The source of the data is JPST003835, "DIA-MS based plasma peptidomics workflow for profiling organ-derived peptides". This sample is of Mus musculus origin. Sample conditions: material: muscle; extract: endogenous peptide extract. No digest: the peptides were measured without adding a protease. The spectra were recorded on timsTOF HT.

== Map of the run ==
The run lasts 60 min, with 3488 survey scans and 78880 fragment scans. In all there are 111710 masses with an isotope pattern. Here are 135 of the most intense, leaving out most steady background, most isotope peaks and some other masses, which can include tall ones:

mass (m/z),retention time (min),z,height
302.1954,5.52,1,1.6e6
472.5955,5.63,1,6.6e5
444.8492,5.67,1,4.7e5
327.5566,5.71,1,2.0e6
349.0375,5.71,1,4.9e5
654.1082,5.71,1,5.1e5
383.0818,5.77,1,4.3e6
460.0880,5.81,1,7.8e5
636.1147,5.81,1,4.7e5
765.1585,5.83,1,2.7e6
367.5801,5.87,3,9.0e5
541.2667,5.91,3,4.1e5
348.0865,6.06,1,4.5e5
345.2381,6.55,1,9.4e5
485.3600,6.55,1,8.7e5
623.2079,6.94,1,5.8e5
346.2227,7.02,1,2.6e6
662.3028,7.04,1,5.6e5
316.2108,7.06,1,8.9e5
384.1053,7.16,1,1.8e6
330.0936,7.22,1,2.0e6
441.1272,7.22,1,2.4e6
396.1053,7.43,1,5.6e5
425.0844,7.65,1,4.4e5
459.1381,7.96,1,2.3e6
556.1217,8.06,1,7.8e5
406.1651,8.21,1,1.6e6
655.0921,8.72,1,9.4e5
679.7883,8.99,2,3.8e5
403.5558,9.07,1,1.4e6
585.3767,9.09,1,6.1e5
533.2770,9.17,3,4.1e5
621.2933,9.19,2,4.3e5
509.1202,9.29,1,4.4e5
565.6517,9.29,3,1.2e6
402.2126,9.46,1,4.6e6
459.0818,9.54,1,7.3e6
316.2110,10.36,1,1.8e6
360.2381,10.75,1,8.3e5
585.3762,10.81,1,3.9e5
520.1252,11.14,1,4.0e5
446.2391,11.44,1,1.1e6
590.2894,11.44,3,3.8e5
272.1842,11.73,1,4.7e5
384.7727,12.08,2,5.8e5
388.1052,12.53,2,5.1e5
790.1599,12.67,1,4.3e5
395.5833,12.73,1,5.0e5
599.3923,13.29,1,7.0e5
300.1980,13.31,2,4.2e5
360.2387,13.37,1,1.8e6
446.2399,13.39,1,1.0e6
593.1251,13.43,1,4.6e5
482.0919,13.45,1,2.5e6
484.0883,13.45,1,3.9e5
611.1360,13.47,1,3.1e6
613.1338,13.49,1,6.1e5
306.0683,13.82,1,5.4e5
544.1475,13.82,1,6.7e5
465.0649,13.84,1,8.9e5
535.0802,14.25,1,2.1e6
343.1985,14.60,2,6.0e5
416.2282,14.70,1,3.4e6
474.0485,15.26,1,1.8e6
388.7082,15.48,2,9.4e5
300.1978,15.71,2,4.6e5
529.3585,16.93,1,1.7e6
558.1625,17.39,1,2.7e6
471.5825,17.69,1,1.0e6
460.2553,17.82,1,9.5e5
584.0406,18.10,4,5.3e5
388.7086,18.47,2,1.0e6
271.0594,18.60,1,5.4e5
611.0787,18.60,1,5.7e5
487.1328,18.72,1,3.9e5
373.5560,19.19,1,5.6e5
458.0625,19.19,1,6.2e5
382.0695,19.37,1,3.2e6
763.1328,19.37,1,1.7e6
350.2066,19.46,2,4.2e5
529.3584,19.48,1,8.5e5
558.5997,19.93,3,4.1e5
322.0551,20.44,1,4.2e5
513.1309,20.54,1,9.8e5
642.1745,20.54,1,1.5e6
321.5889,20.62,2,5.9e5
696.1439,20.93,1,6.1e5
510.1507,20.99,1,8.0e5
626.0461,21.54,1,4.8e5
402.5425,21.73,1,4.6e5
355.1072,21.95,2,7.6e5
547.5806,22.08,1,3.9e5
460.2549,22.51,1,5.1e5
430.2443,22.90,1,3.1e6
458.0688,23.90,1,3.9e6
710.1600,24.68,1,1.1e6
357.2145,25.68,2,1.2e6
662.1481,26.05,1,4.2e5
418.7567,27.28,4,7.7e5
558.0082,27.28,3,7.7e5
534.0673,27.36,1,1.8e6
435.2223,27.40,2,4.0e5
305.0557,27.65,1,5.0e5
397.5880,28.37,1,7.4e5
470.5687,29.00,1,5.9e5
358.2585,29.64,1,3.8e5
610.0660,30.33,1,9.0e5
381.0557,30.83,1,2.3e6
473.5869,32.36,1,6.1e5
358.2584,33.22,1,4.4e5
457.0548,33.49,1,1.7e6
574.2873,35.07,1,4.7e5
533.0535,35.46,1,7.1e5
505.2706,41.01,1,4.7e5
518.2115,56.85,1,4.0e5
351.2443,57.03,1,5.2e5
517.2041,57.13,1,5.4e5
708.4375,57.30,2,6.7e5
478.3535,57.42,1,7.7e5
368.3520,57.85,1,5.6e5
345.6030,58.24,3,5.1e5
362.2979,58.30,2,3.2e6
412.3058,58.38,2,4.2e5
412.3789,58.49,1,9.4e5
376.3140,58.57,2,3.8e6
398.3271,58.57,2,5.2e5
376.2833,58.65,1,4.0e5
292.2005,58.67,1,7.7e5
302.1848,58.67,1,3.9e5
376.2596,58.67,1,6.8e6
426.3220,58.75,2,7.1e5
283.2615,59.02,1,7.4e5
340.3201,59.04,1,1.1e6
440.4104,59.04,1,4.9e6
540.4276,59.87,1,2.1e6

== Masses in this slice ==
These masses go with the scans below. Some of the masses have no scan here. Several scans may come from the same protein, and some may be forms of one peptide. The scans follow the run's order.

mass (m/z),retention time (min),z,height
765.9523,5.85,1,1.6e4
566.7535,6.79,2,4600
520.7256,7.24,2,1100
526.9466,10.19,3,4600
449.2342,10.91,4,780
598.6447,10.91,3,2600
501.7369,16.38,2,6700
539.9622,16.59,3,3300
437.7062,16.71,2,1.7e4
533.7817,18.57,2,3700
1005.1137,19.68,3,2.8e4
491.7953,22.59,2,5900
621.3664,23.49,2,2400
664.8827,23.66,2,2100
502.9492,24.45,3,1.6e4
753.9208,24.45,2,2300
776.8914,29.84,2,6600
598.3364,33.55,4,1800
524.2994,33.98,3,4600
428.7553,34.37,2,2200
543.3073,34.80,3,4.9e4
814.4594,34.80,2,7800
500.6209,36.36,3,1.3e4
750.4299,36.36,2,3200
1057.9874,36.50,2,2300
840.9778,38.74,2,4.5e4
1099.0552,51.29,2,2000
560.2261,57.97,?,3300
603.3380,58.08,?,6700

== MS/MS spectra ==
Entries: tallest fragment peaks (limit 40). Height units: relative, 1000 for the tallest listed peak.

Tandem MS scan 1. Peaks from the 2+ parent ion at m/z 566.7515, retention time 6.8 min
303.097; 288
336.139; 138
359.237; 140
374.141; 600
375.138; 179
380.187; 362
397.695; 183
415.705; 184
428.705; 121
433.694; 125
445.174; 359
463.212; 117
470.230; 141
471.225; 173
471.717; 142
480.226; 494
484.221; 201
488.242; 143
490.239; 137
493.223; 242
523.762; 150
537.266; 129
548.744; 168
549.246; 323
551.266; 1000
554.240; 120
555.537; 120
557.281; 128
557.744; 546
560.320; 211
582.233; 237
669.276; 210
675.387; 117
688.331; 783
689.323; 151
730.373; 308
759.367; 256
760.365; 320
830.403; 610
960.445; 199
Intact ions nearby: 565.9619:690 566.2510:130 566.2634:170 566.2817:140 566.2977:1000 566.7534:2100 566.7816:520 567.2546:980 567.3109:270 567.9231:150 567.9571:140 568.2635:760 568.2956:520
Call: [Acetyl]-MEAAHSKSTE
Conf.: very high
Also possible: none close
Source protein: Sarcoplasmic/endoplasmic reticulum calcium ATPase 1 (Atp2a1, Q8R429)
Interpreted peaks:
303.097; 288 b2
336.139; 138 y3
359.237; 140 none
374.141; 600 b3
375.138; 179 none
380.187; 362 y7++
397.695; 183 none
415.705; 184 y8++
428.705; 121 none
433.694; 125 b8-H2O++
445.174; 359 b4
463.212; 117 none
470.230; 141 none
471.225; 173 y9-H2O++
471.717; 142 y9-NH3++
480.226; 494 y9++
484.221; 201 b9-H2O++
488.242; 143 none
490.239; 137 none
493.223; 242 b9++
523.762; 150 none
537.266; 129 none
548.744; 168 none
549.246; 323 none
551.266; 1000 y5
554.240; 120 a5
555.537; 120 none
557.281; 128 none
557.744; 546 prec-H2O++
560.320; 211 none
582.233; 237 b5
669.276; 210 b6
675.387; 117 none
688.331; 783 y6
689.323; 151 none
730.373; 308 none
759.367; 256 y7
760.365; 320 none
830.403; 610 y8
960.445; 199 none

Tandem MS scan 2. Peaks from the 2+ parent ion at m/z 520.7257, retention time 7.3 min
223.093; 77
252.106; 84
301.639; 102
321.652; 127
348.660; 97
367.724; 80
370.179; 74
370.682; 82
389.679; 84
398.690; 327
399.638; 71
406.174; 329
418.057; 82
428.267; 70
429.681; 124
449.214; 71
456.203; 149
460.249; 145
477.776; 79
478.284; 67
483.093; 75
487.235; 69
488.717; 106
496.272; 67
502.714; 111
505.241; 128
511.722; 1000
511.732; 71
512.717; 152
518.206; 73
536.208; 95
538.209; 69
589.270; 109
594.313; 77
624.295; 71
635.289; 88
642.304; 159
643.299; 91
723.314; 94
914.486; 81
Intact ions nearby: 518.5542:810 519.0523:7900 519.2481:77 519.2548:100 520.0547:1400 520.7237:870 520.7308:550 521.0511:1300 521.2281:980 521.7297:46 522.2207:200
Call: EDGPHVSYH
Conf.: very high
Also possible: none close
Source protein: Sarcoplasmic/endoplasmic reticulum calcium ATPase 1 (Atp2a1, Q8R429)
Interpreted peaks:
223.093; 77 none
252.106; 84 none
301.639; 102 none
321.652; 127 y5++
348.660; 97 none
367.724; 80 none
370.179; 74 y6++
370.682; 82 none
389.679; 84 y7-H2O++
398.690; 327 y7++
399.638; 71 none
406.174; 329 y3
418.057; 82 none
428.267; 70 none
429.681; 124 none
449.214; 71 none
456.203; 149 y8++
460.249; 145 none
477.776; 79 none
478.284; 67 none
483.093; 75 none
487.235; 69 y4-H2O
488.717; 106 none
496.272; 67 none
502.714; 111 none
505.241; 128 y4
511.722; 1000 prec-H2O++
511.732; 71 none
512.717; 152 none
518.206; 73 b5-H2O
536.208; 95 b5
538.209; 69 none
589.270; 109 none
594.313; 77 none
624.295; 71 y5-H2O
635.289; 88 b6
642.304; 159 y5
643.299; 91 none
723.314; 94 none
914.486; 81 none

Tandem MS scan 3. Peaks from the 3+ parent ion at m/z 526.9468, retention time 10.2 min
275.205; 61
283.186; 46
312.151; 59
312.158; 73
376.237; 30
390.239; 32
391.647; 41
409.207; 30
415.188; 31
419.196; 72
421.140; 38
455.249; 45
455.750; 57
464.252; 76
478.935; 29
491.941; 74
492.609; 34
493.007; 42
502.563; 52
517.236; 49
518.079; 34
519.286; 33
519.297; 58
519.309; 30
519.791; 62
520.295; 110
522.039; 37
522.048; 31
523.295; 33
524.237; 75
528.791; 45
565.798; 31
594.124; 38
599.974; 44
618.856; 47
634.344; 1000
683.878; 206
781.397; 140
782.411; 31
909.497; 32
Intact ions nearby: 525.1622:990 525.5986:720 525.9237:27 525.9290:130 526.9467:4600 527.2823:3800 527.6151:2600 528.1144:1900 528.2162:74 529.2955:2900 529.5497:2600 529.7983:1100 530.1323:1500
Call: DPVPDPRAVNQDKK
Conf.: high
Also possible: none close
Source protein: Sarcoplasmic/endoplasmic reticulum calcium ATPase 1 (Atp2a1, Q8R429) (or a close relative)
Interpreted peaks:
275.205; 61 y2
283.186; 46 none
312.151; 59 none
312.158; 73 b3
376.237; 30 none
390.239; 32 y3
391.647; 41 none
409.207; 30 b4
415.188; 31 none
419.196; 72 none
421.140; 38 none
455.249; 45 none
455.750; 57 none
464.252; 76 none
478.935; 29 none
491.941; 74 none
492.609; 34 none
493.007; 42 none
502.563; 52 none
517.236; 49 none
518.079; 34 none
519.286; 33 none
519.297; 58 y9-H2O++
519.309; 30 none
519.791; 62 y9-NH3++
520.295; 110 none
522.039; 37 none
522.048; 31 none
523.295; 33 none
524.237; 75 b5
528.791; 45 none
565.798; 31 none
594.124; 38 none
599.974; 44 none
618.856; 47 none
634.344; 1000 y11++
683.878; 206 y12++
781.397; 140 none
782.411; 31 none
909.497; 32 none

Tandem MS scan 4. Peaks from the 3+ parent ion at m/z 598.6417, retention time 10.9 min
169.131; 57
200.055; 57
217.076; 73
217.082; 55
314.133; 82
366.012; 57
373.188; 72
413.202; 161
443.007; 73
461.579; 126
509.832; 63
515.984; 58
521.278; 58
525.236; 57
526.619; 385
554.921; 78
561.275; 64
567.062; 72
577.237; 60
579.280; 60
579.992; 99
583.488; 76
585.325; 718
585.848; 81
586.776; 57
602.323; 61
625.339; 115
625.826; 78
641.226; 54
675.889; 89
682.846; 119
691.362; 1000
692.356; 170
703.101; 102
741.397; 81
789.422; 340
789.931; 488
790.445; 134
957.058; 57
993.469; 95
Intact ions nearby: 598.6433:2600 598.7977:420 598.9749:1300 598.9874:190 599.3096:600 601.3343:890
Call: TDPVPDPRAVNQDKKN
Conf.: high
Also possible: none close
Source protein: Sarcoplasmic/endoplasmic reticulum calcium ATPase 1 (Atp2a1, Q8R429) (or a close relative)
Interpreted peaks:
169.131; 57 none
200.055; 57 none
217.076; 73 none
217.082; 55 b2
314.133; 82 b3
366.012; 57 none
373.188; 72 none
413.202; 161 b4
443.007; 73 none
461.579; 126 none
509.832; 63 none
515.984; 58 none
521.278; 58 none
525.236; 57 none
526.619; 385 y14+++
554.921; 78 none
561.275; 64 none
567.062; 72 none
577.237; 60 none
579.280; 60 none
579.992; 99 none
583.488; 76 none
585.325; 718 y10++
585.848; 81 none
586.776; 57 none
602.323; 61 none
625.339; 115 none
625.826; 78 none
641.226; 54 none
675.889; 89 none
682.846; 119 y12-NH3++
691.362; 1000 y12++
692.356; 170 none
703.101; 102 none
741.397; 81 none
789.422; 340 y14++
789.931; 488 y14++ iso1
790.445; 134 none
957.058; 57 none
993.469; 95 none

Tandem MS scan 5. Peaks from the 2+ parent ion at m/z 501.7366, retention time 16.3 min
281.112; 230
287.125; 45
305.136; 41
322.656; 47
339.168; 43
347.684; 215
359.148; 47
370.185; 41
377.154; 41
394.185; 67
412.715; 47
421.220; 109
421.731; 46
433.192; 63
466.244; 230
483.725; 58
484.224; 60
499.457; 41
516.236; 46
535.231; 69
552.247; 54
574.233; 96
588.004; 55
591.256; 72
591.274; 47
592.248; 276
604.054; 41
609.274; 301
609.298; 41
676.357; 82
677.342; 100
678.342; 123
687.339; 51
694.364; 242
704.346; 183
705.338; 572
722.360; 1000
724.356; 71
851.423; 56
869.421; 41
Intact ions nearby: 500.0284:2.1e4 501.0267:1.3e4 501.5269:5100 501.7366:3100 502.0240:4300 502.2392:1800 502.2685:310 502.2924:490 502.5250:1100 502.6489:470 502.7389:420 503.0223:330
Call: QQHGTGLFD
Conf.: high
Also possible: none close
Source protein: Tripeptidyl-peptidase 1 (Tpp1, O89023)
Interpreted peaks:
281.112; 230 y2
287.125; 45 none
305.136; 41 b6++
322.656; 47 none
339.168; 43 none
347.684; 215 none
359.148; 47 none
370.185; 41 none
377.154; 41 b3-NH3
394.185; 67 b3
412.715; 47 none
421.220; 109 none
421.731; 46 none
433.192; 63 b4-H2O
466.244; 230 none
483.725; 58 none
484.224; 60 none
499.457; 41 none
516.236; 46 none
535.231; 69 b5-NH3
552.247; 54 b5
574.233; 96 none
588.004; 55 none
591.256; 72 b6-H2O
591.274; 47 y6-H2O
592.248; 276 b6-NH3
604.054; 41 none
609.274; 301 b6
609.298; 41 y6
676.357; 82 none
677.342; 100 none
678.342; 123 none
687.339; 51 none
694.364; 242 a7
704.346; 183 b7-H2O
705.338; 572 b7-NH3
722.360; 1000 b7
724.356; 71 none
851.423; 56 b8-H2O
869.421; 41 b8

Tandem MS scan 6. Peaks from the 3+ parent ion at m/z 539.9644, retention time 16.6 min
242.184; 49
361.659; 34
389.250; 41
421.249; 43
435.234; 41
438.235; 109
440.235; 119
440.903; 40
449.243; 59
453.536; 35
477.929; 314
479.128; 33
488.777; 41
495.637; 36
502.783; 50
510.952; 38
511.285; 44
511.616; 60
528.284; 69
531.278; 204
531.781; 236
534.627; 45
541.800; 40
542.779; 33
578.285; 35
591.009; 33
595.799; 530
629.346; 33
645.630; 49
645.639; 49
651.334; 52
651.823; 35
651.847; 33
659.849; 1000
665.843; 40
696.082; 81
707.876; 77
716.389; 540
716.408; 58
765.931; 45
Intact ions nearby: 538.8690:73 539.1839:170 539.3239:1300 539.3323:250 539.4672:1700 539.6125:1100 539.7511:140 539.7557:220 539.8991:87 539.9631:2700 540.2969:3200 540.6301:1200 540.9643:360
Call: SVIKEWGTGRDTLR
Conf.: very high
Also possible: none close
Source protein: Sarcoplasmic/endoplasmic reticulum calcium ATPase 1 (Atp2a1, Q8R429)
Interpreted peaks:
242.184; 49 internal-IK
361.659; 34 none
389.250; 41 y3
421.249; 43 none
435.234; 41 none
438.235; 109 y8++
440.235; 119 y11+++
440.903; 40 none
449.243; 59 none
453.536; 35 none
477.929; 314 y12+++
479.128; 33 none
488.777; 41 none
495.637; 36 none
502.783; 50 none
510.952; 38 y13+++
511.285; 44 y13+++ iso1
511.616; 60 y13+++ iso2
528.284; 69 none
531.278; 204 y9++
531.781; 236 y9++ iso1
534.627; 45 none
541.800; 40 none
542.779; 33 none
578.285; 35 none
591.009; 33 none
595.799; 530 y10++
629.346; 33 none
645.630; 49 none
645.639; 49 none
651.334; 52 y11-NH3++
651.823; 35 none
651.847; 33 none
659.849; 1000 y11++
665.843; 40 b12++
696.082; 81 none
707.876; 77 y12-NH3++
716.389; 540 y12++
716.408; 58 none
765.931; 45 y13++

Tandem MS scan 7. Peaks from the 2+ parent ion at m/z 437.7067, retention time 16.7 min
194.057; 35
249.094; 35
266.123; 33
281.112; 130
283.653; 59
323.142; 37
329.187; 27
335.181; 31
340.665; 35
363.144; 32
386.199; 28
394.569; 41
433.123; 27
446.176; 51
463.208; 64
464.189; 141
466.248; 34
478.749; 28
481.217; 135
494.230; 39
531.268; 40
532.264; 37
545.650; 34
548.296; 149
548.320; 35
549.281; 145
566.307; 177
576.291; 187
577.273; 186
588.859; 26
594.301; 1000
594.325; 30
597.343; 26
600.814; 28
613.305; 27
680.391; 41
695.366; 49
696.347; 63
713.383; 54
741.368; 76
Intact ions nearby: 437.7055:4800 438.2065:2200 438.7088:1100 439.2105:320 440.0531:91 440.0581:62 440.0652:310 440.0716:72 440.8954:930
Compared with scan 5, the neutral mass is about 128.06 Da lighter. Recurring here: scan 5's y2. Shifted by that mass: scan 5's b3 to 266.12 (b2 here), b6 to 481.22 (b5 here), b7 to 594.30 (b6 here), b8 to 741.37 (b7 here).
Call: QHGTGLFD
Conf.: very high
Also possible: none close
Source protein: Tripeptidyl-peptidase 1 (Tpp1, O89023)
Interpreted peaks:
194.057; 35 none
249.094; 35 b2-NH3
266.123; 33 b2
281.112; 130 y2
283.653; 59 none
323.142; 37 b3
329.187; 27 none
335.181; 31 none
340.665; 35 none
363.144; 32 none
386.199; 28 none
394.569; 41 none
433.123; 27 none
446.176; 51 none
463.208; 64 b5-H2O
464.189; 141 b5-NH3
466.248; 34 none
478.749; 28 none
481.217; 135 b5
494.230; 39 none
531.268; 40 none
532.264; 37 none
545.650; 34 none
548.296; 149 none
548.320; 35 none
549.281; 145 none
566.307; 177 a6
576.291; 187 b6-H2O
577.273; 186 b6-NH3
588.859; 26 none
594.301; 1000 b6
594.325; 30 none
597.343; 26 none
600.814; 28 none
613.305; 27 none
680.391; 41 none
695.366; 49 none
696.347; 63 none
713.383; 54 none
741.368; 76 b7

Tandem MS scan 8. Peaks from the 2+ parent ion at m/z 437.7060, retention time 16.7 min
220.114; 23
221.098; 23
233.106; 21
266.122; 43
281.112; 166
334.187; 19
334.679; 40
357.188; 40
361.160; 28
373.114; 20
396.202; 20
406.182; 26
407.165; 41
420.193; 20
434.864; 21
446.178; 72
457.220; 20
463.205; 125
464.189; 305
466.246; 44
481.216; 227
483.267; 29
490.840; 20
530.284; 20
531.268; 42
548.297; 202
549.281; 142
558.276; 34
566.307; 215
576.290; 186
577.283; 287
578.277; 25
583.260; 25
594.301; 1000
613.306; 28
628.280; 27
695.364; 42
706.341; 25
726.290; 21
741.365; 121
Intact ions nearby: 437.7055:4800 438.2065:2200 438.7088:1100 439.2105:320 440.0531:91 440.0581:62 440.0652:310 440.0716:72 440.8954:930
The same precursor as scan 7 and at about the same time. The peaks in common include that scan's b2, b5, b6, b7 and y2.
Call: QHGTGLFD
Conf.: high
Also possible: none close
Source protein: Tripeptidyl-peptidase 1 (Tpp1, O89023)
Interpreted peaks:
220.114; 23 none
221.098; 23 none
233.106; 21 none
266.122; 43 b2
281.112; 166 y2
334.187; 19 none
334.679; 40 none
357.188; 40 none
361.160; 28 none
373.114; 20 none
396.202; 20 none
406.182; 26 b4-H2O
407.165; 41 b4-NH3
420.193; 20 none
434.864; 21 none
446.178; 72 none
457.220; 20 none
463.205; 125 b5-H2O
464.189; 305 b5-NH3
466.246; 44 none
481.216; 227 b5
483.267; 29 none
490.840; 20 none
530.284; 20 none
531.268; 42 none
548.297; 202 none
549.281; 142 none
558.276; 34 none
566.307; 215 a6
576.290; 186 b6-H2O
577.283; 287 b6-NH3
578.277; 25 none
583.260; 25 none
594.301; 1000 b6
613.306; 28 none
628.280; 27 none
695.364; 42 none
706.341; 25 none
726.290; 21 none
741.365; 121 b7

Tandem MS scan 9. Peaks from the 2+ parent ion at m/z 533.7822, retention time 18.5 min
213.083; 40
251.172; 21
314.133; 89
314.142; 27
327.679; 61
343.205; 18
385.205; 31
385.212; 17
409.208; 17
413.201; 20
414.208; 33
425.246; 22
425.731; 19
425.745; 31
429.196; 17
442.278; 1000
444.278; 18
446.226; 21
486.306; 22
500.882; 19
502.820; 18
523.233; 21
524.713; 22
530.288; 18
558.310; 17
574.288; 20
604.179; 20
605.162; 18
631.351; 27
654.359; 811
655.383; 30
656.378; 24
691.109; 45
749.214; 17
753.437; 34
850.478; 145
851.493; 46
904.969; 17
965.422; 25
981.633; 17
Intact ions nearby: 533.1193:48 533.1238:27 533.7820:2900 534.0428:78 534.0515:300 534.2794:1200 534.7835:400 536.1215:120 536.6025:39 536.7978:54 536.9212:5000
Compared with scan 4, the neutral mass is about 727.35 Da lighter. The peaks in common include scan 4's b3 and b4. Moved by the same mass, divided by the ion's charge: that scan's y12++ to 327.68 (y6++ here), y14++ to 425.75 (y8++ here).
Call: TDPVPDPRAV
Conf.: high
Also possible: none close
Source protein: Sarcoplasmic/endoplasmic reticulum calcium ATPase 1 (Atp2a1, Q8R429) (or a close relative)
Interpreted peaks:
213.083; 40 none
251.172; 21 none
314.133; 89 b3
314.142; 27 none
327.679; 61 y6++
343.205; 18 none
385.205; 31 a4
385.212; 17 none
409.208; 17 internal-DPVP
413.201; 20 b4
414.208; 33 none
425.246; 22 y4-NH3
425.731; 19 none
425.745; 31 y8++
429.196; 17 none
442.278; 1000 y4
444.278; 18 none
446.226; 21 none
486.306; 22 none
500.882; 19 none
502.820; 18 none
523.233; 21 none
524.713; 22 none
530.288; 18 none
558.310; 17 none
574.288; 20 none
604.179; 20 none
605.162; 18 none
631.351; 27 none
654.359; 811 y6
655.383; 30 none
656.378; 24 none
691.109; 45 none
749.214; 17 none
753.437; 34 y7
850.478; 145 y8
851.493; 46 none
904.969; 17 none
965.422; 25 none
981.633; 17 none

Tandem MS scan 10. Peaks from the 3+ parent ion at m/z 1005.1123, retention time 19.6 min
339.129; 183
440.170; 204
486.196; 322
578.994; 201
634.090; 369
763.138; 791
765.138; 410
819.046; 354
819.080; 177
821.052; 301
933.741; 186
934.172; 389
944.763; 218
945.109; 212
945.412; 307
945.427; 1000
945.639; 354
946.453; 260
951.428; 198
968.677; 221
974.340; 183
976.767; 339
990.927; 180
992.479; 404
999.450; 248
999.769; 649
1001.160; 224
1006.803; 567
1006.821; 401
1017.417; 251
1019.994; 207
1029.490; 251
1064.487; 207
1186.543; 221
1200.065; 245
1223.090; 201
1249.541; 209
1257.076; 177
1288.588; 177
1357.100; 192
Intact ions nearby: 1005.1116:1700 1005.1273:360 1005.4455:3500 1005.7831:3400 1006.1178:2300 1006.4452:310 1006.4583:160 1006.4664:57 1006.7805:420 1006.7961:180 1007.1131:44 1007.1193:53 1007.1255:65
Call: unassigned

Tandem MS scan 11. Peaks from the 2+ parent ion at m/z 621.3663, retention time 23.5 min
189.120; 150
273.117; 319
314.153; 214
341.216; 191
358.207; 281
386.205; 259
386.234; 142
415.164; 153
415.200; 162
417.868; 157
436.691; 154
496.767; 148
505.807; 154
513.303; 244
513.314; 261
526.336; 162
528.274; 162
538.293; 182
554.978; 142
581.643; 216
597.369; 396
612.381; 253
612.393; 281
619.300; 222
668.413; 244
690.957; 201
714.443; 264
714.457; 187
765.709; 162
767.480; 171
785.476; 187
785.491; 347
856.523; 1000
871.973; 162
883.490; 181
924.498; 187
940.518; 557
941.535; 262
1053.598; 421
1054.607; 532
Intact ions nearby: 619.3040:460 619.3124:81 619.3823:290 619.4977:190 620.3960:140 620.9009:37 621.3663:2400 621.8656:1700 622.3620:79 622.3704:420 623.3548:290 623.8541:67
Call: GTNIAAGKAVGIVA
Conf.: very high
Also possible: none close
Source protein: Sarcoplasmic/endoplasmic reticulum calcium ATPase 1 (Atp2a1, Q8R429)
Interpreted peaks:
189.120; 150 y2
273.117; 319 b3
314.153; 214 none
341.216; 191 y4-H2O
358.207; 281 a4
386.205; 259 b4
386.234; 142 none
415.164; 153 none
415.200; 162 none
417.868; 157 none
436.691; 154 none
496.767; 148 none
505.807; 154 none
513.303; 244 none
513.314; 261 none
526.336; 162 none
528.274; 162 b6
538.293; 182 none
554.978; 142 none
581.643; 216 none
597.369; 396 none
612.381; 253 none
612.393; 281 none
619.300; 222 none
668.413; 244 none
690.957; 201 none
714.443; 264 none
714.457; 187 y8
765.709; 162 none
767.480; 171 none
785.476; 187 none
785.491; 347 y9
856.523; 1000 y10
871.973; 162 none
883.490; 181 b10
924.498; 187 none
940.518; 557 b11
941.535; 262 none
1053.598; 421 b12
1054.607; 532 b12 iso1

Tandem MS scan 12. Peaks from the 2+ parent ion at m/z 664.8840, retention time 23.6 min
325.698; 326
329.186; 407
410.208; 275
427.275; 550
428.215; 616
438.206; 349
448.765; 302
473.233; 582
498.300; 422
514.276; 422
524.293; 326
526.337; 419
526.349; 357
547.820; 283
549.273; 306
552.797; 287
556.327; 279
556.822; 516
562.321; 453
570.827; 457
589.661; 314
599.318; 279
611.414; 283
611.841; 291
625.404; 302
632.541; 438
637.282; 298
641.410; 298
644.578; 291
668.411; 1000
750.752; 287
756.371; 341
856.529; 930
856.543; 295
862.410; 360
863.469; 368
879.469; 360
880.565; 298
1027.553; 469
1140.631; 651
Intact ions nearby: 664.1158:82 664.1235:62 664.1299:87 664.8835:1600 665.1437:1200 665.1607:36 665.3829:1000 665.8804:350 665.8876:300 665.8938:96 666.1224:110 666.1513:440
Compared with scan 11, the neutral mass is about 87.04 Da heavier. Shared peaks include that scan's y10. Shifted by that mass: that scan's b4 to 473.23 (b5 here), b11 to 1027.55 (b12 here), b12 to 1140.63 (b13 here).
Call: SGTNIAAGKAVGIVA
Conf.: low
Also possible: none close
Source protein: Sarcoplasmic/endoplasmic reticulum calcium ATPase 1 (Atp2a1, Q8R429), if the peptide is right
Interpreted peaks:
325.698; 326 none
329.186; 407 none
410.208; 275 none
427.275; 550 none
428.215; 616 none
438.206; 349 none
448.765; 302 none
473.233; 582 b5
498.300; 422 none
514.276; 422 b12++
524.293; 326 none
526.337; 419 none
526.349; 357 none
547.820; 283 none
549.273; 306 none
552.797; 287 none
556.327; 279 none
556.822; 516 none
562.321; 453 none
570.827; 457 b13++
589.661; 314 none
599.318; 279 none
611.414; 283 none
611.841; 291 b14-NH3++
625.404; 302 none
632.541; 438 none
637.282; 298 none
641.410; 298 none
644.578; 291 none
668.411; 1000 none
750.752; 287 none
756.371; 341 none
856.529; 930 y10
856.543; 295 none
862.410; 360 none
863.469; 368 none
879.469; 360 none
880.565; 298 none
1027.553; 469 b12
1140.631; 651 b13

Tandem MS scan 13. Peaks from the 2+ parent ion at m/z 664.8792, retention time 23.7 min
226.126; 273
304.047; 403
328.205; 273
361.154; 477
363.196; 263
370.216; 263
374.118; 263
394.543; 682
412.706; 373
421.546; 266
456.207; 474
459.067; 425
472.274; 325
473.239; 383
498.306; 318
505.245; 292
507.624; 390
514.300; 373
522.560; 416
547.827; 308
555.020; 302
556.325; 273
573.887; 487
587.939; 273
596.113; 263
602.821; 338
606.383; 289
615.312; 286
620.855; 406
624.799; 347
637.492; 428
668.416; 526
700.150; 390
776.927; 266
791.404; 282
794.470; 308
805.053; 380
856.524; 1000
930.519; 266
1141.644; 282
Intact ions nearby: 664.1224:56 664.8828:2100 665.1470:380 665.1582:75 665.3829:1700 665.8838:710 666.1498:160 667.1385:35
Compared with scan 11, the neutral mass is about 87.03 Da heavier. Shared peaks include that scan's y10. Moved by the same mass: scan 11's b4 to 473.24 (b5 here), b6 to 615.31 (b7 here).
Call: SGTNIAAGKAVGIVA
Conf.: low
Also possible: none close
Source protein: Sarcoplasmic/endoplasmic reticulum calcium ATPase 1 (Atp2a1, Q8R429), if the peptide is right
Interpreted peaks:
226.126; 273 none
304.047; 403 none
328.205; 273 none
361.154; 477 none
363.196; 263 none
370.216; 263 none
374.118; 263 none
394.543; 682 none
412.706; 373 none
421.546; 266 none
456.207; 474 b5-NH3
459.067; 425 none
472.274; 325 none
473.239; 383 b5
498.306; 318 none
505.245; 292 none
507.624; 390 none
514.300; 373 none
522.560; 416 none
547.827; 308 none
555.020; 302 none
556.325; 273 none
573.887; 487 none
587.939; 273 none
596.113; 263 none
602.821; 338 none
606.383; 289 none
615.312; 286 b7
620.855; 406 none
624.799; 347 none
637.492; 428 none
668.416; 526 none
700.150; 390 none
776.927; 266 none
791.404; 282 none
794.470; 308 none
805.053; 380 none
856.524; 1000 y10
930.519; 266 none
1141.644; 282 none

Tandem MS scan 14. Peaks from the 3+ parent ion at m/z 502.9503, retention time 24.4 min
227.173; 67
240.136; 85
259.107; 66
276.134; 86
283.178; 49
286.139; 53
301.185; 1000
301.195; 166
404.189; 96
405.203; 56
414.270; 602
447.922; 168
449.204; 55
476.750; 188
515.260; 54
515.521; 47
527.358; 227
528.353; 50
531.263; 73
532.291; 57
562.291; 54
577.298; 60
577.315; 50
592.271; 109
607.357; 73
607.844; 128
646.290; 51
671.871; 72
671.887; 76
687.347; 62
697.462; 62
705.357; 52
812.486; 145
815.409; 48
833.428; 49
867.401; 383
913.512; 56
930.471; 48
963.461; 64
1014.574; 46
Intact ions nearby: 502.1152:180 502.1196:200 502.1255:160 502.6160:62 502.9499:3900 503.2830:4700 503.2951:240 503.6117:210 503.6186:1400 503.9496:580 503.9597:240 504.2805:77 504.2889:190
Call: FQQKYDGIILPGK
Conf.: very high
Also possible: none close
Source protein: Large ribosomal subunit protein uL5 (Rpl11, Q9CXW4)
Interpreted peaks:
227.173; 67 none
240.136; 85 none
259.107; 66 b2-NH3
276.134; 86 b2
283.178; 49 y3-H2O
286.139; 53 internal-DGI
301.185; 1000 y3
301.195; 166 none
404.189; 96 b3
405.203; 56 none
414.270; 602 y4
447.922; 168 none
449.204; 55 internal-YDGI
476.750; 188 none
515.260; 54 b4-NH3
515.521; 47 none
527.358; 227 y5
528.353; 50 none
531.263; 73 none
532.291; 57 b4
562.291; 54 none
577.298; 60 none
577.315; 50 none
592.271; 109 none
607.357; 73 y11-H2O++
607.844; 128 y11-NH3++
646.290; 51 none
671.871; 72 b12-H2O++
671.887; 76 none
687.347; 62 none
697.462; 62 y7
705.357; 52 none
812.486; 145 y8
815.409; 48 none
833.428; 49 none
867.401; 383 b7
913.512; 56 none
930.471; 48 none
963.461; 64 b8-NH3
1014.574; 46 none

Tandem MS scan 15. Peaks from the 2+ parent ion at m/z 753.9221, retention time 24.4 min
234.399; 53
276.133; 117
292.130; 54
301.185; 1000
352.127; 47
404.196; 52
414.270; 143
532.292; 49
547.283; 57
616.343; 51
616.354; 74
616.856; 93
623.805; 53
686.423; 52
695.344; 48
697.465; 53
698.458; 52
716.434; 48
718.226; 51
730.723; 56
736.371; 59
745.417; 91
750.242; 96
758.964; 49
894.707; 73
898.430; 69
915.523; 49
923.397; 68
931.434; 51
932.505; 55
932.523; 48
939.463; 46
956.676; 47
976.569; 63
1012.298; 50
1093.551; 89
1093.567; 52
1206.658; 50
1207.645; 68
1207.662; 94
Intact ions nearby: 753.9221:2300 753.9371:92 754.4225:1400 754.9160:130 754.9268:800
Same neutral mass as scan 14, at another charge and at about the same time. Shared peaks include scan 14's b2, b3, b4, y3, y4 and y7.
Call: FQQKYDGIILPGK
Conf.: very high
Also possible: none close
Source protein: Large ribosomal subunit protein uL5 (Rpl11, Q9CXW4)
Interpreted peaks:
234.399; 53 none
276.133; 117 b2
292.130; 54 none
301.185; 1000 y3
352.127; 47 none
404.196; 52 b3
414.270; 143 y4
532.292; 49 b4
547.283; 57 b9++
616.343; 51 none
616.354; 74 y11++
616.856; 93 y11++ iso1
623.805; 53 none
686.423; 52 none
695.344; 48 b5
697.465; 53 y7
698.458; 52 none
716.434; 48 none
718.226; 51 none
730.723; 56 none
736.371; 59 none
745.417; 91 prec-NH3++
750.242; 96 none
758.964; 49 none
894.707; 73 none
898.430; 69 none
915.523; 49 none
923.397; 68 none
931.434; 51 none
932.505; 55 none
932.523; 48 none
939.463; 46 none
956.676; 47 none
976.569; 63 none
1012.298; 50 none
1093.551; 89 none
1093.567; 52 b9
1206.658; 50 b10
1207.645; 68 none
1207.662; 94 none

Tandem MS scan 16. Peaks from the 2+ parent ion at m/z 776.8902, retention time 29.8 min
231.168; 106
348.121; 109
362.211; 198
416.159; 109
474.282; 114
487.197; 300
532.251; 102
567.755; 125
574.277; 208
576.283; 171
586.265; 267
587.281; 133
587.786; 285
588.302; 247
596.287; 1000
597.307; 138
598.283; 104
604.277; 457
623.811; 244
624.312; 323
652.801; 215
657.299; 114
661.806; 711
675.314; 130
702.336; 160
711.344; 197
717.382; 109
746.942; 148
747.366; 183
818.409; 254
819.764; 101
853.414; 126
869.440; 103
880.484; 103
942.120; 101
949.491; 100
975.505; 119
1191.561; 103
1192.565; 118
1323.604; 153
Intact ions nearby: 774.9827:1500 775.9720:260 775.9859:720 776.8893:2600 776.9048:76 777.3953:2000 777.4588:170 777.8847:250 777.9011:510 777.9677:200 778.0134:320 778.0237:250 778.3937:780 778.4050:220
Call: MGSGTAVAKTASEMVL
Conf.: high
Also possible: none close
Source protein: Sarcoplasmic/endoplasmic reticulum calcium ATPase 1 (Atp2a1, Q8R429) (or a close relative)
Interpreted peaks:
231.168; 106 y2
348.121; 109 internal-SEM
362.211; 198 y3
416.159; 109 b5-H2O
474.282; 114 none
487.197; 300 b6-H2O
532.251; 102 none
567.755; 125 none
574.277; 208 none
576.283; 171 a7
586.265; 267 b7-H2O
587.281; 133 b13-H2O++
587.786; 285 b13-NH3++
588.302; 247 none
596.287; 1000 b13++
597.307; 138 none
598.283; 104 none
604.277; 457 b7
623.811; 244 none
624.312; 323 none
652.801; 215 b14-H2O++
657.299; 114 b8-H2O
661.806; 711 b14++
675.314; 130 b8
702.336; 160 b15-H2O++
711.344; 197 b15++
717.382; 109 none
746.942; 148 none
747.366; 183 none
818.409; 254 none
819.764; 101 none
853.414; 126 none
869.440; 103 none
880.484; 103 none
942.120; 101 none
949.491; 100 y9
975.505; 119 b11
1191.561; 103 b13
1192.565; 118 b13 iso1
1323.604; 153 none

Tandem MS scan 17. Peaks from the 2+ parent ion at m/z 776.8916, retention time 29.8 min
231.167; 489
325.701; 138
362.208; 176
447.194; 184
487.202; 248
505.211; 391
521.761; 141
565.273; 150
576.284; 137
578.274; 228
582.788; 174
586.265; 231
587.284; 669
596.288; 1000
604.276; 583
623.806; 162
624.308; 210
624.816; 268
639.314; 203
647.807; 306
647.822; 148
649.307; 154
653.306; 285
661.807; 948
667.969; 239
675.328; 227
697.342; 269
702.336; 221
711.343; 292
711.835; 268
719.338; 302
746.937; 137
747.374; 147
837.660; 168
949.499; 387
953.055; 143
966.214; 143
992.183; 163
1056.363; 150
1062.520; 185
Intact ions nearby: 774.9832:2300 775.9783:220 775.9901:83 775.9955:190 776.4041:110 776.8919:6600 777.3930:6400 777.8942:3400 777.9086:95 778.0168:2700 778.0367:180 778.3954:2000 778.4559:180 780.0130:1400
Same precursor as scan 16 and at about the same time. Shared peaks include scan 16's b7, b13++, b14++, b15++, y2, y3 and y9.
Call: MGSGTAVAKTASEMVL
Conf.: high
Also possible: none close
Source protein: Sarcoplasmic/endoplasmic reticulum calcium ATPase 1 (Atp2a1, Q8R429) (or a close relative)
Interpreted peaks:
231.167; 489 y2
325.701; 138 none
362.208; 176 y3
447.194; 184 none
487.202; 248 b6-H2O
505.211; 391 b6
521.761; 141 none
565.273; 150 none
576.284; 137 a7
578.274; 228 y5
582.788; 174 none
586.265; 231 b7-H2O
587.284; 669 b13-H2O++
596.288; 1000 b13++
604.276; 583 b7
623.806; 162 none
624.308; 210 none
624.816; 268 none
639.314; 203 none
647.807; 306 none
647.822; 148 none
649.307; 154 none
653.306; 285 b14-NH3++
661.807; 948 b14++
667.969; 239 none
675.328; 227 none
697.342; 269 none
702.336; 221 b15-H2O++
711.343; 292 b15++
711.835; 268 none
719.338; 302 none
746.937; 137 none
747.374; 147 none
837.660; 168 none
949.499; 387 y9
953.055; 143 none
966.214; 143 none
992.183; 163 none
1056.363; 150 none
1062.520; 185 b12

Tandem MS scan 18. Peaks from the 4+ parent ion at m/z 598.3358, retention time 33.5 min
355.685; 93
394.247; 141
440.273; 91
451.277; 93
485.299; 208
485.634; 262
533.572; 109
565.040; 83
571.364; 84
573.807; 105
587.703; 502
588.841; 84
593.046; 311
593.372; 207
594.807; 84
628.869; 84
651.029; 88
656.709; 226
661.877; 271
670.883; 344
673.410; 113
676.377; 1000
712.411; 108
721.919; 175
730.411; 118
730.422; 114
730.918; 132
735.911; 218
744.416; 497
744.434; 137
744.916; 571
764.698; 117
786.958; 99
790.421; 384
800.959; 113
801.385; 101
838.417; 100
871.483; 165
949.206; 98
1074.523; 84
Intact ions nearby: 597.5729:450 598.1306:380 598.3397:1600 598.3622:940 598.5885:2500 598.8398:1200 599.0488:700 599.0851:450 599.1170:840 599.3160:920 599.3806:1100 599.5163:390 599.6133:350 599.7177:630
Call: EHRILNGRPPLGFLNPRLYQ
Conf.: high
Also possible: none close
Source protein: Tripeptidyl-peptidase 1 (Tpp1, O89023)
Interpreted peaks:
355.685; 93 none
394.247; 141 none
440.273; 91 none
451.277; 93 none
485.299; 208 none
485.634; 262 none
533.572; 109 none
565.040; 83 none
571.364; 84 none
573.807; 105 none
587.703; 502 none
588.841; 84 none
593.046; 311 none
593.372; 207 none
594.807; 84 none
628.869; 84 none
651.029; 88 none
656.709; 226 b17+++
661.877; 271 b12-H2O++
670.883; 344 b12++
673.410; 113 none
676.377; 1000 y5
712.411; 108 none
721.919; 175 none
730.411; 118 none
730.422; 114 none
730.918; 132 none
735.911; 218 b13-NH3++
744.416; 497 b13++
744.434; 137 none
744.916; 571 b13++ iso1
764.698; 117 none
786.958; 99 none
790.421; 384 y6
800.959; 113 b14++
801.385; 101 none
838.417; 100 none
871.483; 165 y15++
949.206; 98 none
1074.523; 84 none

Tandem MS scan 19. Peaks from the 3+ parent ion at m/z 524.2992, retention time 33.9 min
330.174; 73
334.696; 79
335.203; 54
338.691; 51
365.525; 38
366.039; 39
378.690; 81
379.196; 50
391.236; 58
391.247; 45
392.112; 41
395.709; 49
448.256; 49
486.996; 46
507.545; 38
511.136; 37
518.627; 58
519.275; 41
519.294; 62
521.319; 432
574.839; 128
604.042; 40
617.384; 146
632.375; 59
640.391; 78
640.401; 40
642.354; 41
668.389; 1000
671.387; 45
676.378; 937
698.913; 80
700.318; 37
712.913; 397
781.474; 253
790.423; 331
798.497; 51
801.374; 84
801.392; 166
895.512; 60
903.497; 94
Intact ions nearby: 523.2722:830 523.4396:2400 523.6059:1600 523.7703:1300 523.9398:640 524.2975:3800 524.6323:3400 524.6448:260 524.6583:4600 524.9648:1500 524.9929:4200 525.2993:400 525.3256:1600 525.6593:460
Against scan 18, this peptide measures about 819.44 Da lighter. The peaks in common include scan 18's y5 and y6. Moved by the same mass, divided by the ion's charge: scan 18's b13++ to 334.70 (b6++ here), b14++ to 391.24 (b7++ here).
Call: RPPLGFLNPRLYQ
Conf.: very high
Also possible: none close
Source protein: Tripeptidyl-peptidase 1 (Tpp1, O89023)
Interpreted peaks:
330.174; 73 y5-NH3++
334.696; 79 b6++
335.203; 54 none
338.691; 51 y5++
365.525; 38 none
366.039; 39 none
378.690; 81 none
379.196; 50 none
391.236; 58 b7++
391.247; 45 none
392.112; 41 none
395.709; 49 y6++
448.256; 49 b8++
486.996; 46 none
507.545; 38 none
511.136; 37 none
518.627; 58 prec-NH3+++
519.275; 41 none
519.294; 62 none
521.319; 432 b5
574.839; 128 b10++
604.042; 40 none
617.384; 146 none
632.375; 59 none
640.391; 78 a6
640.401; 40 none
642.354; 41 none
668.389; 1000 b6
671.387; 45 none
676.378; 937 y5
698.913; 80 none
700.318; 37 none
712.913; 397 b12++
781.474; 253 b7
790.423; 331 y6
798.497; 51 none
801.374; 84 none
801.392; 166 none
895.512; 60 b8
903.497; 94 y7

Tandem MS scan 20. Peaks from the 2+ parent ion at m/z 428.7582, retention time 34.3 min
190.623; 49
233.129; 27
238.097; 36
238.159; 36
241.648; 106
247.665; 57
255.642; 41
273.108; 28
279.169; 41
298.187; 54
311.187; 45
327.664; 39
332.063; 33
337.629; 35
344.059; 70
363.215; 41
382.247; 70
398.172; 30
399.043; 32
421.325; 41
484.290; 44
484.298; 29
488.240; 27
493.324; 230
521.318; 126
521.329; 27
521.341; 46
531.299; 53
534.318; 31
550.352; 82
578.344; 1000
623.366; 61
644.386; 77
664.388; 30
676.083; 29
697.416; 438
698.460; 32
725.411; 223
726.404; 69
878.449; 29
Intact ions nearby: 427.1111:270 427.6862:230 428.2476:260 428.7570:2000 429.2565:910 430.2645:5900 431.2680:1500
Call: GRPPLGFL
Conf.: high
Also possible: none close
Source protein: Tripeptidyl-peptidase 1 (Tpp1, O89023)
Interpreted peaks:
190.623; 49 none
233.129; 27 none
238.097; 36 none
238.159; 36 none
241.648; 106 none
247.665; 57 none
255.642; 41 none
273.108; 28 none
279.169; 41 y2
298.187; 54 none
311.187; 45 b3
327.664; 39 none
332.063; 33 none
337.629; 35 none
344.059; 70 none
363.215; 41 b7++
382.247; 70 none
398.172; 30 none
399.043; 32 none
421.325; 41 none
484.290; 44 none
484.298; 29 none
488.240; 27 none
493.324; 230 a5
521.318; 126 b5
521.329; 27 none
521.341; 46 none
531.299; 53 none
534.318; 31 none
550.352; 82 a6
578.344; 1000 b6
623.366; 61 none
644.386; 77 none
664.388; 30 none
676.083; 29 none
697.416; 438 a7
698.460; 32 none
725.411; 223 b7
726.404; 69 none
878.449; 29 none

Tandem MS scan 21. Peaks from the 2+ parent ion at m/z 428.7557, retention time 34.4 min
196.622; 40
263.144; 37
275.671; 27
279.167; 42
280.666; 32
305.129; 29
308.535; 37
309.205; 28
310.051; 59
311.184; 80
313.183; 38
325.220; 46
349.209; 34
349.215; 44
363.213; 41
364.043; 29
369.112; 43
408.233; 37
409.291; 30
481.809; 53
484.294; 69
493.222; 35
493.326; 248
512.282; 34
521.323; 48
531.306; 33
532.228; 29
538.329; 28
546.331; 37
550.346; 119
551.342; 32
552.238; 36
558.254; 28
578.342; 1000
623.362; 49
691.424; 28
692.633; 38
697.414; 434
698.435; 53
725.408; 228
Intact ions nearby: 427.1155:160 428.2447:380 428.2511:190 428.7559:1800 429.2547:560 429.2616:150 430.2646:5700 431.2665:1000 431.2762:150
The same precursor as scan 20 and at about the same time. Shared peaks include that scan's b3, b5, b6, b7, b7++ and y2.
Call: GRPPLGFL
Conf.: high
Also possible: none close
Source protein: Tripeptidyl-peptidase 1 (Tpp1, O89023)
Interpreted peaks:
196.622; 40 none
263.144; 37 none
275.671; 27 none
279.167; 42 y2
280.666; 32 b6-H2O++
305.129; 29 none
308.535; 37 none
309.205; 28 none
310.051; 59 none
311.184; 80 b3
313.183; 38 none
325.220; 46 none
349.209; 34 none
349.215; 44 none
363.213; 41 b7++
364.043; 29 none
369.112; 43 none
408.233; 37 b4
409.291; 30 none
481.809; 53 none
484.294; 69 none
493.222; 35 none
493.326; 248 a5
512.282; 34 none
521.323; 48 b5
531.306; 33 none
532.228; 29 none
538.329; 28 none
546.331; 37 y5
550.346; 119 a6
551.342; 32 none
552.238; 36 none
558.254; 28 none
578.342; 1000 b6
623.362; 49 none
691.424; 28 none
692.633; 38 none
697.414; 434 a7
698.435; 53 none
725.408; 228 b7

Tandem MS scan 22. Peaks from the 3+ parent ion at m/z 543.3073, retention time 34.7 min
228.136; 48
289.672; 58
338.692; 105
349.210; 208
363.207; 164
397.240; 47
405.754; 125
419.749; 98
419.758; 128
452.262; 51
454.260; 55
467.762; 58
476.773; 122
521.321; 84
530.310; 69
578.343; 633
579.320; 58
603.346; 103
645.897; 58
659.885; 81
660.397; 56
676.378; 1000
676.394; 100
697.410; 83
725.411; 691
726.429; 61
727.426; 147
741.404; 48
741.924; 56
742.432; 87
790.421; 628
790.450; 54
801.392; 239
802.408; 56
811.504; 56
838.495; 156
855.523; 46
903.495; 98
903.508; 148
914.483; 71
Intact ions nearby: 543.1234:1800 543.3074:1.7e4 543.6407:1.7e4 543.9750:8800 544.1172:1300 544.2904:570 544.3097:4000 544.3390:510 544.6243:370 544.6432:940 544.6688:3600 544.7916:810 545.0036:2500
Compared with scan 19, this peptide measures about 57.02 Da heavier. Shared peaks include that scan's y5, y5++, y6 and y7. Moved by the same mass, divided by the ion's charge: scan 19's b5 to 578.34 (b6 here), b6 to 725.41 (b7 here), b6++ to 363.21 (b7++ here), b7 to 838.50 (b8 here), b7++ to 419.75 (b8++ here).
Call: GRPPLGFLNPRLYQ
Conf.: very high
Also possible: none close
Source protein: Tripeptidyl-peptidase 1 (Tpp1, O89023)
Interpreted peaks:
228.136; 48 internal-LN
289.672; 58 b6++
338.692; 105 y5++
349.210; 208 none
363.207; 164 b7++
397.240; 47 none
405.754; 125 none
419.749; 98 b8++
419.758; 128 none
452.262; 51 y7++
454.260; 55 none
467.762; 58 b9-H2O++
476.773; 122 b9++
521.321; 84 b5
530.310; 69 internal-PRLY
578.343; 633 b6
579.320; 58 y4
603.346; 103 b11++
645.897; 58 none
659.885; 81 b12++
660.397; 56 none
676.378; 1000 y5
676.394; 100 none
697.410; 83 a7
725.411; 691 b7
726.429; 61 none
727.426; 147 none
741.404; 48 none
741.924; 56 none
742.432; 87 none
790.421; 628 y6
790.450; 54 none
801.392; 239 none
802.408; 56 none
811.504; 56 none
838.495; 156 b8
855.523; 46 none
903.495; 98 none
903.508; 148 y7
914.483; 71 none

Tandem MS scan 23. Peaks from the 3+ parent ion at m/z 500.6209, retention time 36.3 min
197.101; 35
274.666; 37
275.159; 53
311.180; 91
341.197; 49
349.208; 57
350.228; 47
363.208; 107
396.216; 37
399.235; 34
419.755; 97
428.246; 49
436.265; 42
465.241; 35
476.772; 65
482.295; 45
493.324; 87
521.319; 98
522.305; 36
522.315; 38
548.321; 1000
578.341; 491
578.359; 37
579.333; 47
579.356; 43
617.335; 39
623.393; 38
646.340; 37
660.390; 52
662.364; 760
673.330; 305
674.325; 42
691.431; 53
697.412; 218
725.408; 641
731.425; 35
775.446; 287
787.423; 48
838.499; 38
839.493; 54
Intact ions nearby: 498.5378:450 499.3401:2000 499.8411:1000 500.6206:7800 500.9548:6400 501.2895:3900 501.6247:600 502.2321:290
Compared with scan 22, this peptide measures about 128.06 Da lighter. Shared peaks include that scan's b5, b6, b7, b7++, b8, b8++ and b9++. Shifted by that mass, divided by the ion's charge: that scan's y5 to 548.32 (y4 here), y5++ to 274.67 (y4++ here), y6 to 662.36 (y5 here), y7 to 775.45 (y6 here).
Call: GRPPLGFLNPRLY
Conf.: very high
Also possible: none close
Source protein: Tripeptidyl-peptidase 1 (Tpp1, O89023)
Interpreted peaks:
197.101; 35 b2-NH3
274.666; 37 y4++
275.159; 53 none
311.180; 91 b3
341.197; 49 none
349.208; 57 none
350.228; 47 none
363.208; 107 b7++
396.216; 37 none
399.235; 34 none
419.755; 97 b8++
428.246; 49 none
436.265; 42 none
465.241; 35 none
476.772; 65 b9++
482.295; 45 none
493.324; 87 a5
521.319; 98 b5
522.305; 36 none
522.315; 38 none
548.321; 1000 y4
578.341; 491 b6
578.359; 37 none
579.333; 47 none
579.356; 43 none
617.335; 39 none
623.393; 38 none
646.340; 37 none
660.390; 52 none
662.364; 760 y5
673.330; 305 none
674.325; 42 none
691.431; 53 none
697.412; 218 a7
725.408; 641 b7
731.425; 35 none
775.446; 287 y6
787.423; 48 none
838.499; 38 b8
839.493; 54 none

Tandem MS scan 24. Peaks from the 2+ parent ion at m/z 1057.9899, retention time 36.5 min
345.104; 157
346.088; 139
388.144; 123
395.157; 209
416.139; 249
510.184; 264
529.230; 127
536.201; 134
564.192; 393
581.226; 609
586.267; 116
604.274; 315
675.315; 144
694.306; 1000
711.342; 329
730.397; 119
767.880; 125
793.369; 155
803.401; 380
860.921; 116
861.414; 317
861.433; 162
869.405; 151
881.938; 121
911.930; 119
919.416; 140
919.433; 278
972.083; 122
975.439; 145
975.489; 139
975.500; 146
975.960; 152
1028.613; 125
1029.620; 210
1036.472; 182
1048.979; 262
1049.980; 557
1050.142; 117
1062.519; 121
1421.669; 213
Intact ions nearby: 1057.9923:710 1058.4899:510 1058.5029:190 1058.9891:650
Against scan 17, the neutral mass is about 562.20 Da heavier. Shared peaks include scan 17's b7, b12 and b15++. Moved by the same mass: scan 17's y2 to 793.37 (y7 here).
Call: MGSGTAVAKTASEMVLADDNF
Conf.: very high
Also possible: none close
Source protein: Sarcoplasmic/endoplasmic reticulum calcium ATPase 1 (Atp2a1, Q8R429) (or a close relative)
Interpreted peaks:
345.104; 157 internal-DDN
346.088; 139 none
388.144; 123 none
395.157; 209 y3
416.139; 249 internal-ADDN
510.184; 264 y4
529.230; 127 none
536.201; 134 none
564.192; 393 y5-NH3
581.226; 609 y5
586.267; 116 b7-H2O
604.274; 315 b7
675.315; 144 b8
694.306; 1000 y6
711.342; 329 b15++
730.397; 119 none
767.880; 125 b16++
793.369; 155 y7
803.401; 380 b9
860.921; 116 b18++
861.414; 317 none
861.433; 162 none
869.405; 151 none
881.938; 121 none
911.930; 119 y18-NH3++
919.416; 140 none
919.433; 278 none
972.083; 122 none
975.439; 145 b20++
975.489; 139 b11
975.500; 146 none
975.960; 152 none
1028.613; 125 none
1029.620; 210 none
1036.472; 182 none
1048.979; 262 prec-H2O++
1049.980; 557 none
1050.142; 117 none
1062.519; 121 b12
1421.669; 213 b15

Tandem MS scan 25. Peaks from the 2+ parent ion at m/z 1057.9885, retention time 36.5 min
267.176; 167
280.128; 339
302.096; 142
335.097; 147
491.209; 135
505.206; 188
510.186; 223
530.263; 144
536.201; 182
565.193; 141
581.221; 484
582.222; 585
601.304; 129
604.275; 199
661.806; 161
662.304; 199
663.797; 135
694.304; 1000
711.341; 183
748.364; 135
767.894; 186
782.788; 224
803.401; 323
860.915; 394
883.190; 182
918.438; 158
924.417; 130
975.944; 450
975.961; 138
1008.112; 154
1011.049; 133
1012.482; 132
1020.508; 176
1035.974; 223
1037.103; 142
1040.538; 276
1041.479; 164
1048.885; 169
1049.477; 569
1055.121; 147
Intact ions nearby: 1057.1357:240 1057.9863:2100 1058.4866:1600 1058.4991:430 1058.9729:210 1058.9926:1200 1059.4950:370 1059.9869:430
The same precursor as scan 24 and at about the same time. Shared peaks include that scan's b7, b9, b15++, b16++, b18++, y4, y5 and y6.
Call: MGSGTAVAKTASEMVLADDNF
Conf.: very high
Also possible: none close
Source protein: Sarcoplasmic/endoplasmic reticulum calcium ATPase 1 (Atp2a1, Q8R429) (or a close relative)
Interpreted peaks:
267.176; 167 none
280.128; 339 y2
302.096; 142 internal-ADD
335.097; 147 none
491.209; 135 none
505.206; 188 b6
510.186; 223 y4
530.263; 144 none
536.201; 182 none
565.193; 141 none
581.221; 484 y5
582.222; 585 none
601.304; 129 none
604.275; 199 b7
661.806; 161 b14++
662.304; 199 b14++ iso1
663.797; 135 none
694.304; 1000 y6
711.341; 183 b15++
748.364; 135 none
767.894; 186 b16++
782.788; 224 none
803.401; 323 b9
860.915; 394 b18++
883.190; 182 none
918.438; 158 b19++
924.417; 130 y8
975.944; 450 none
975.961; 138 none
1008.112; 154 none
1011.049; 133 none
1012.482; 132 none
1020.508; 176 none
1035.974; 223 none
1037.103; 142 none
1040.538; 276 none
1041.479; 164 none
1048.885; 169 none
1049.477; 569 prec-NH3++
1055.121; 147 none

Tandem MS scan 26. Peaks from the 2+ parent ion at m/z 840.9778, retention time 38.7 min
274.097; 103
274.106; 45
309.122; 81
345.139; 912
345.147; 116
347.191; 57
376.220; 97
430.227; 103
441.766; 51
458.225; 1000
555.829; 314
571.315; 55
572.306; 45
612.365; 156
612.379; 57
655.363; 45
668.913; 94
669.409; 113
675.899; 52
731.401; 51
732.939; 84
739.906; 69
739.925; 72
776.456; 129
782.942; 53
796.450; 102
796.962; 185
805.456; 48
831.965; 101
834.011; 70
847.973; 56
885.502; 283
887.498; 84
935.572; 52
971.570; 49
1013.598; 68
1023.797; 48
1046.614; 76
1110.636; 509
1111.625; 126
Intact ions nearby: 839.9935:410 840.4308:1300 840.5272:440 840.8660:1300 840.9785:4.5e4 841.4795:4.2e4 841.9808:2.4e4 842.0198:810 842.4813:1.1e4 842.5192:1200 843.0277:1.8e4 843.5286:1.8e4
Call: [Acetyl]-SSGALLPKPQMRGLLA
Conf.: very high
Also possible: none close
Source protein: Cytochrome c oxidase subunit 6C (Cox6c, Q9CPQ1)
Interpreted peaks:
274.097; 103 none
274.106; 45 b3
309.122; 81 none
345.139; 912 b4
345.147; 116 none
347.191; 57 none
376.220; 97 none
430.227; 103 a5
441.766; 51 none
458.225; 1000 b5
555.829; 314 y10++
571.315; 55 b6
572.306; 45 none
612.365; 156 y11++
612.379; 57 none
655.363; 45 none
668.913; 94 y12++
669.409; 113 y12++ iso1
675.899; 52 none
731.401; 51 b14-NH3++
732.939; 84 y14++
739.906; 69 b14++
739.925; 72 none
776.456; 129 y15++
782.942; 53 none
796.450; 102 b8
796.962; 185 none
805.456; 48 none
831.965; 101 prec-H2O++
834.011; 70 none
847.973; 56 none
885.502; 283 y8
887.498; 84 none
935.572; 52 none
971.570; 49 none
1013.598; 68 y9
1023.797; 48 none
1046.614; 76 none
1110.636; 509 y10
1111.625; 126 none

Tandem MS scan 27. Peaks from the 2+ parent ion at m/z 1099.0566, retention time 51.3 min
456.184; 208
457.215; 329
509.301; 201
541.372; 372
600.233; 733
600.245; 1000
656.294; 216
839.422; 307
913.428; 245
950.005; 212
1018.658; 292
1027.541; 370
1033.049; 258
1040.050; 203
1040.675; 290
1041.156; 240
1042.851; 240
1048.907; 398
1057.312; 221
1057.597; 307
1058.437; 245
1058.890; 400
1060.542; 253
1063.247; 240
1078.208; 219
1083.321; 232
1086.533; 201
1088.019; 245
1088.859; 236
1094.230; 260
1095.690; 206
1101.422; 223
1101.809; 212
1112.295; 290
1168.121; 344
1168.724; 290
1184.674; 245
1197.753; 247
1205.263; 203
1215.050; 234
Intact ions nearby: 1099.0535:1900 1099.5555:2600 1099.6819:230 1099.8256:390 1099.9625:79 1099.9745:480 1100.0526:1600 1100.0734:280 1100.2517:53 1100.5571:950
Call: SGPGWDPVTGWGTPNFPALLK
Conf.: low
Also possible: none close
Source protein: Tripeptidyl-peptidase 1 (Tpp1, O89023), if the peptide is right
Interpreted peaks:
456.184; 208 none
457.215; 329 none
509.301; 201 none
541.372; 372 y5
600.233; 733 none
600.245; 1000 b6
656.294; 216 none
839.422; 307 none
913.428; 245 none
950.005; 212 y17++
1018.658; 292 none
1027.541; 370 none
1033.049; 258 none
1040.050; 203 none
1040.675; 290 none
1041.156; 240 none
1042.851; 240 none
1048.907; 398 none
1057.312; 221 none
1057.597; 307 y10
1058.437; 245 none
1058.890; 400 none
1060.542; 253 none
1063.247; 240 none
1078.208; 219 none
1083.321; 232 none
1086.533; 201 none
1088.019; 245 none
1088.859; 236 none
1094.230; 260 none
1095.690; 206 none
1101.422; 223 none
1101.809; 212 none
1112.295; 290 none
1168.121; 344 none
1168.724; 290 none
1184.674; 245 none
1197.753; 247 none
1205.263; 203 none
1215.050; 234 none

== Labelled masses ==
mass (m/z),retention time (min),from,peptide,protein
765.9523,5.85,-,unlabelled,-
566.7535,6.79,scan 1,[Acetyl]-MEAAHSKSTE,Atp2a1
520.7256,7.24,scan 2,EDGPHVSYH,Atp2a1
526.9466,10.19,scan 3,DPVPDPRAVNQDKK,Atp2a1 (or a close relative)
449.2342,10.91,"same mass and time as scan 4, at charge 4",TDPVPDPRAVNQDKKN,Atp2a1 (or a close relative)
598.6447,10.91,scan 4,TDPVPDPRAVNQDKKN,Atp2a1 (or a close relative)
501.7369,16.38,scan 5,QQHGTGLFD,Tpp1
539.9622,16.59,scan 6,SVIKEWGTGRDTLR,Atp2a1
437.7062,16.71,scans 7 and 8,QHGTGLFD,Tpp1
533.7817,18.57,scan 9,TDPVPDPRAV,Atp2a1 (or a close relative)
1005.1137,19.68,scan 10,unlabelled,-
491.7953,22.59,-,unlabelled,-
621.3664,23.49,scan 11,GTNIAAGKAVGIVA,Atp2a1
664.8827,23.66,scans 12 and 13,SGTNIAAGKAVGIVA (uncertain),"Atp2a1, if the peptide is right"
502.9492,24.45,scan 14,FQQKYDGIILPGK,Rpl11
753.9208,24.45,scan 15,FQQKYDGIILPGK,Rpl11
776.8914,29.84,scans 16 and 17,MGSGTAVAKTASEMVL,Atp2a1 (or a close relative)
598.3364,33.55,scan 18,EHRILNGRPPLGFLNPRLYQ,Tpp1
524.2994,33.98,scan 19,RPPLGFLNPRLYQ,Tpp1
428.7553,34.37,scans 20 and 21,GRPPLGFL,Tpp1
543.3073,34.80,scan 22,GRPPLGFLNPRLYQ,Tpp1
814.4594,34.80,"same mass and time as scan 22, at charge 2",GRPPLGFLNPRLYQ,Tpp1
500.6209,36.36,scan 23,GRPPLGFLNPRLY,Tpp1
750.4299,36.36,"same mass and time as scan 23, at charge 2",GRPPLGFLNPRLY,Tpp1
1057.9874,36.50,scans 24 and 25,MGSGTAVAKTASEMVLADDNF,Atp2a1 (or a close relative)
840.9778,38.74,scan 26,[Acetyl]-SSGALLPKPQMRGLLA,Cox6c
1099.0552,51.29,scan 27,SGPGWDPVTGWGTPNFPALLK (uncertain),"Tpp1, if the peptide is right"
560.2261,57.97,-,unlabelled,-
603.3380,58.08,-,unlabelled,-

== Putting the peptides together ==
- Scans 1, 2, 3, 4, 6, 9, 11, 16, 17, 24 and 25: 9 peptides of Sarcoplasmic/endoplasmic reticulum calcium ATPase 1 (Atp2a1, Q8R429). These scans cover residues 1-10, 191-206, 211-224, 547-560, 720-740 and 860-868 of its 994 residues. 5 of the peptides could also come from a close relative. Scans 12 and 13 may belong here too.
- Scans 5, 7, 8, 18, 19, 20, 21, 22 and 23: 7 peptides of Tripeptidyl-peptidase 1 (Tpp1, O89023). These scans cover residues 489-516 of its 562 residues. Scan 27 may belong here too.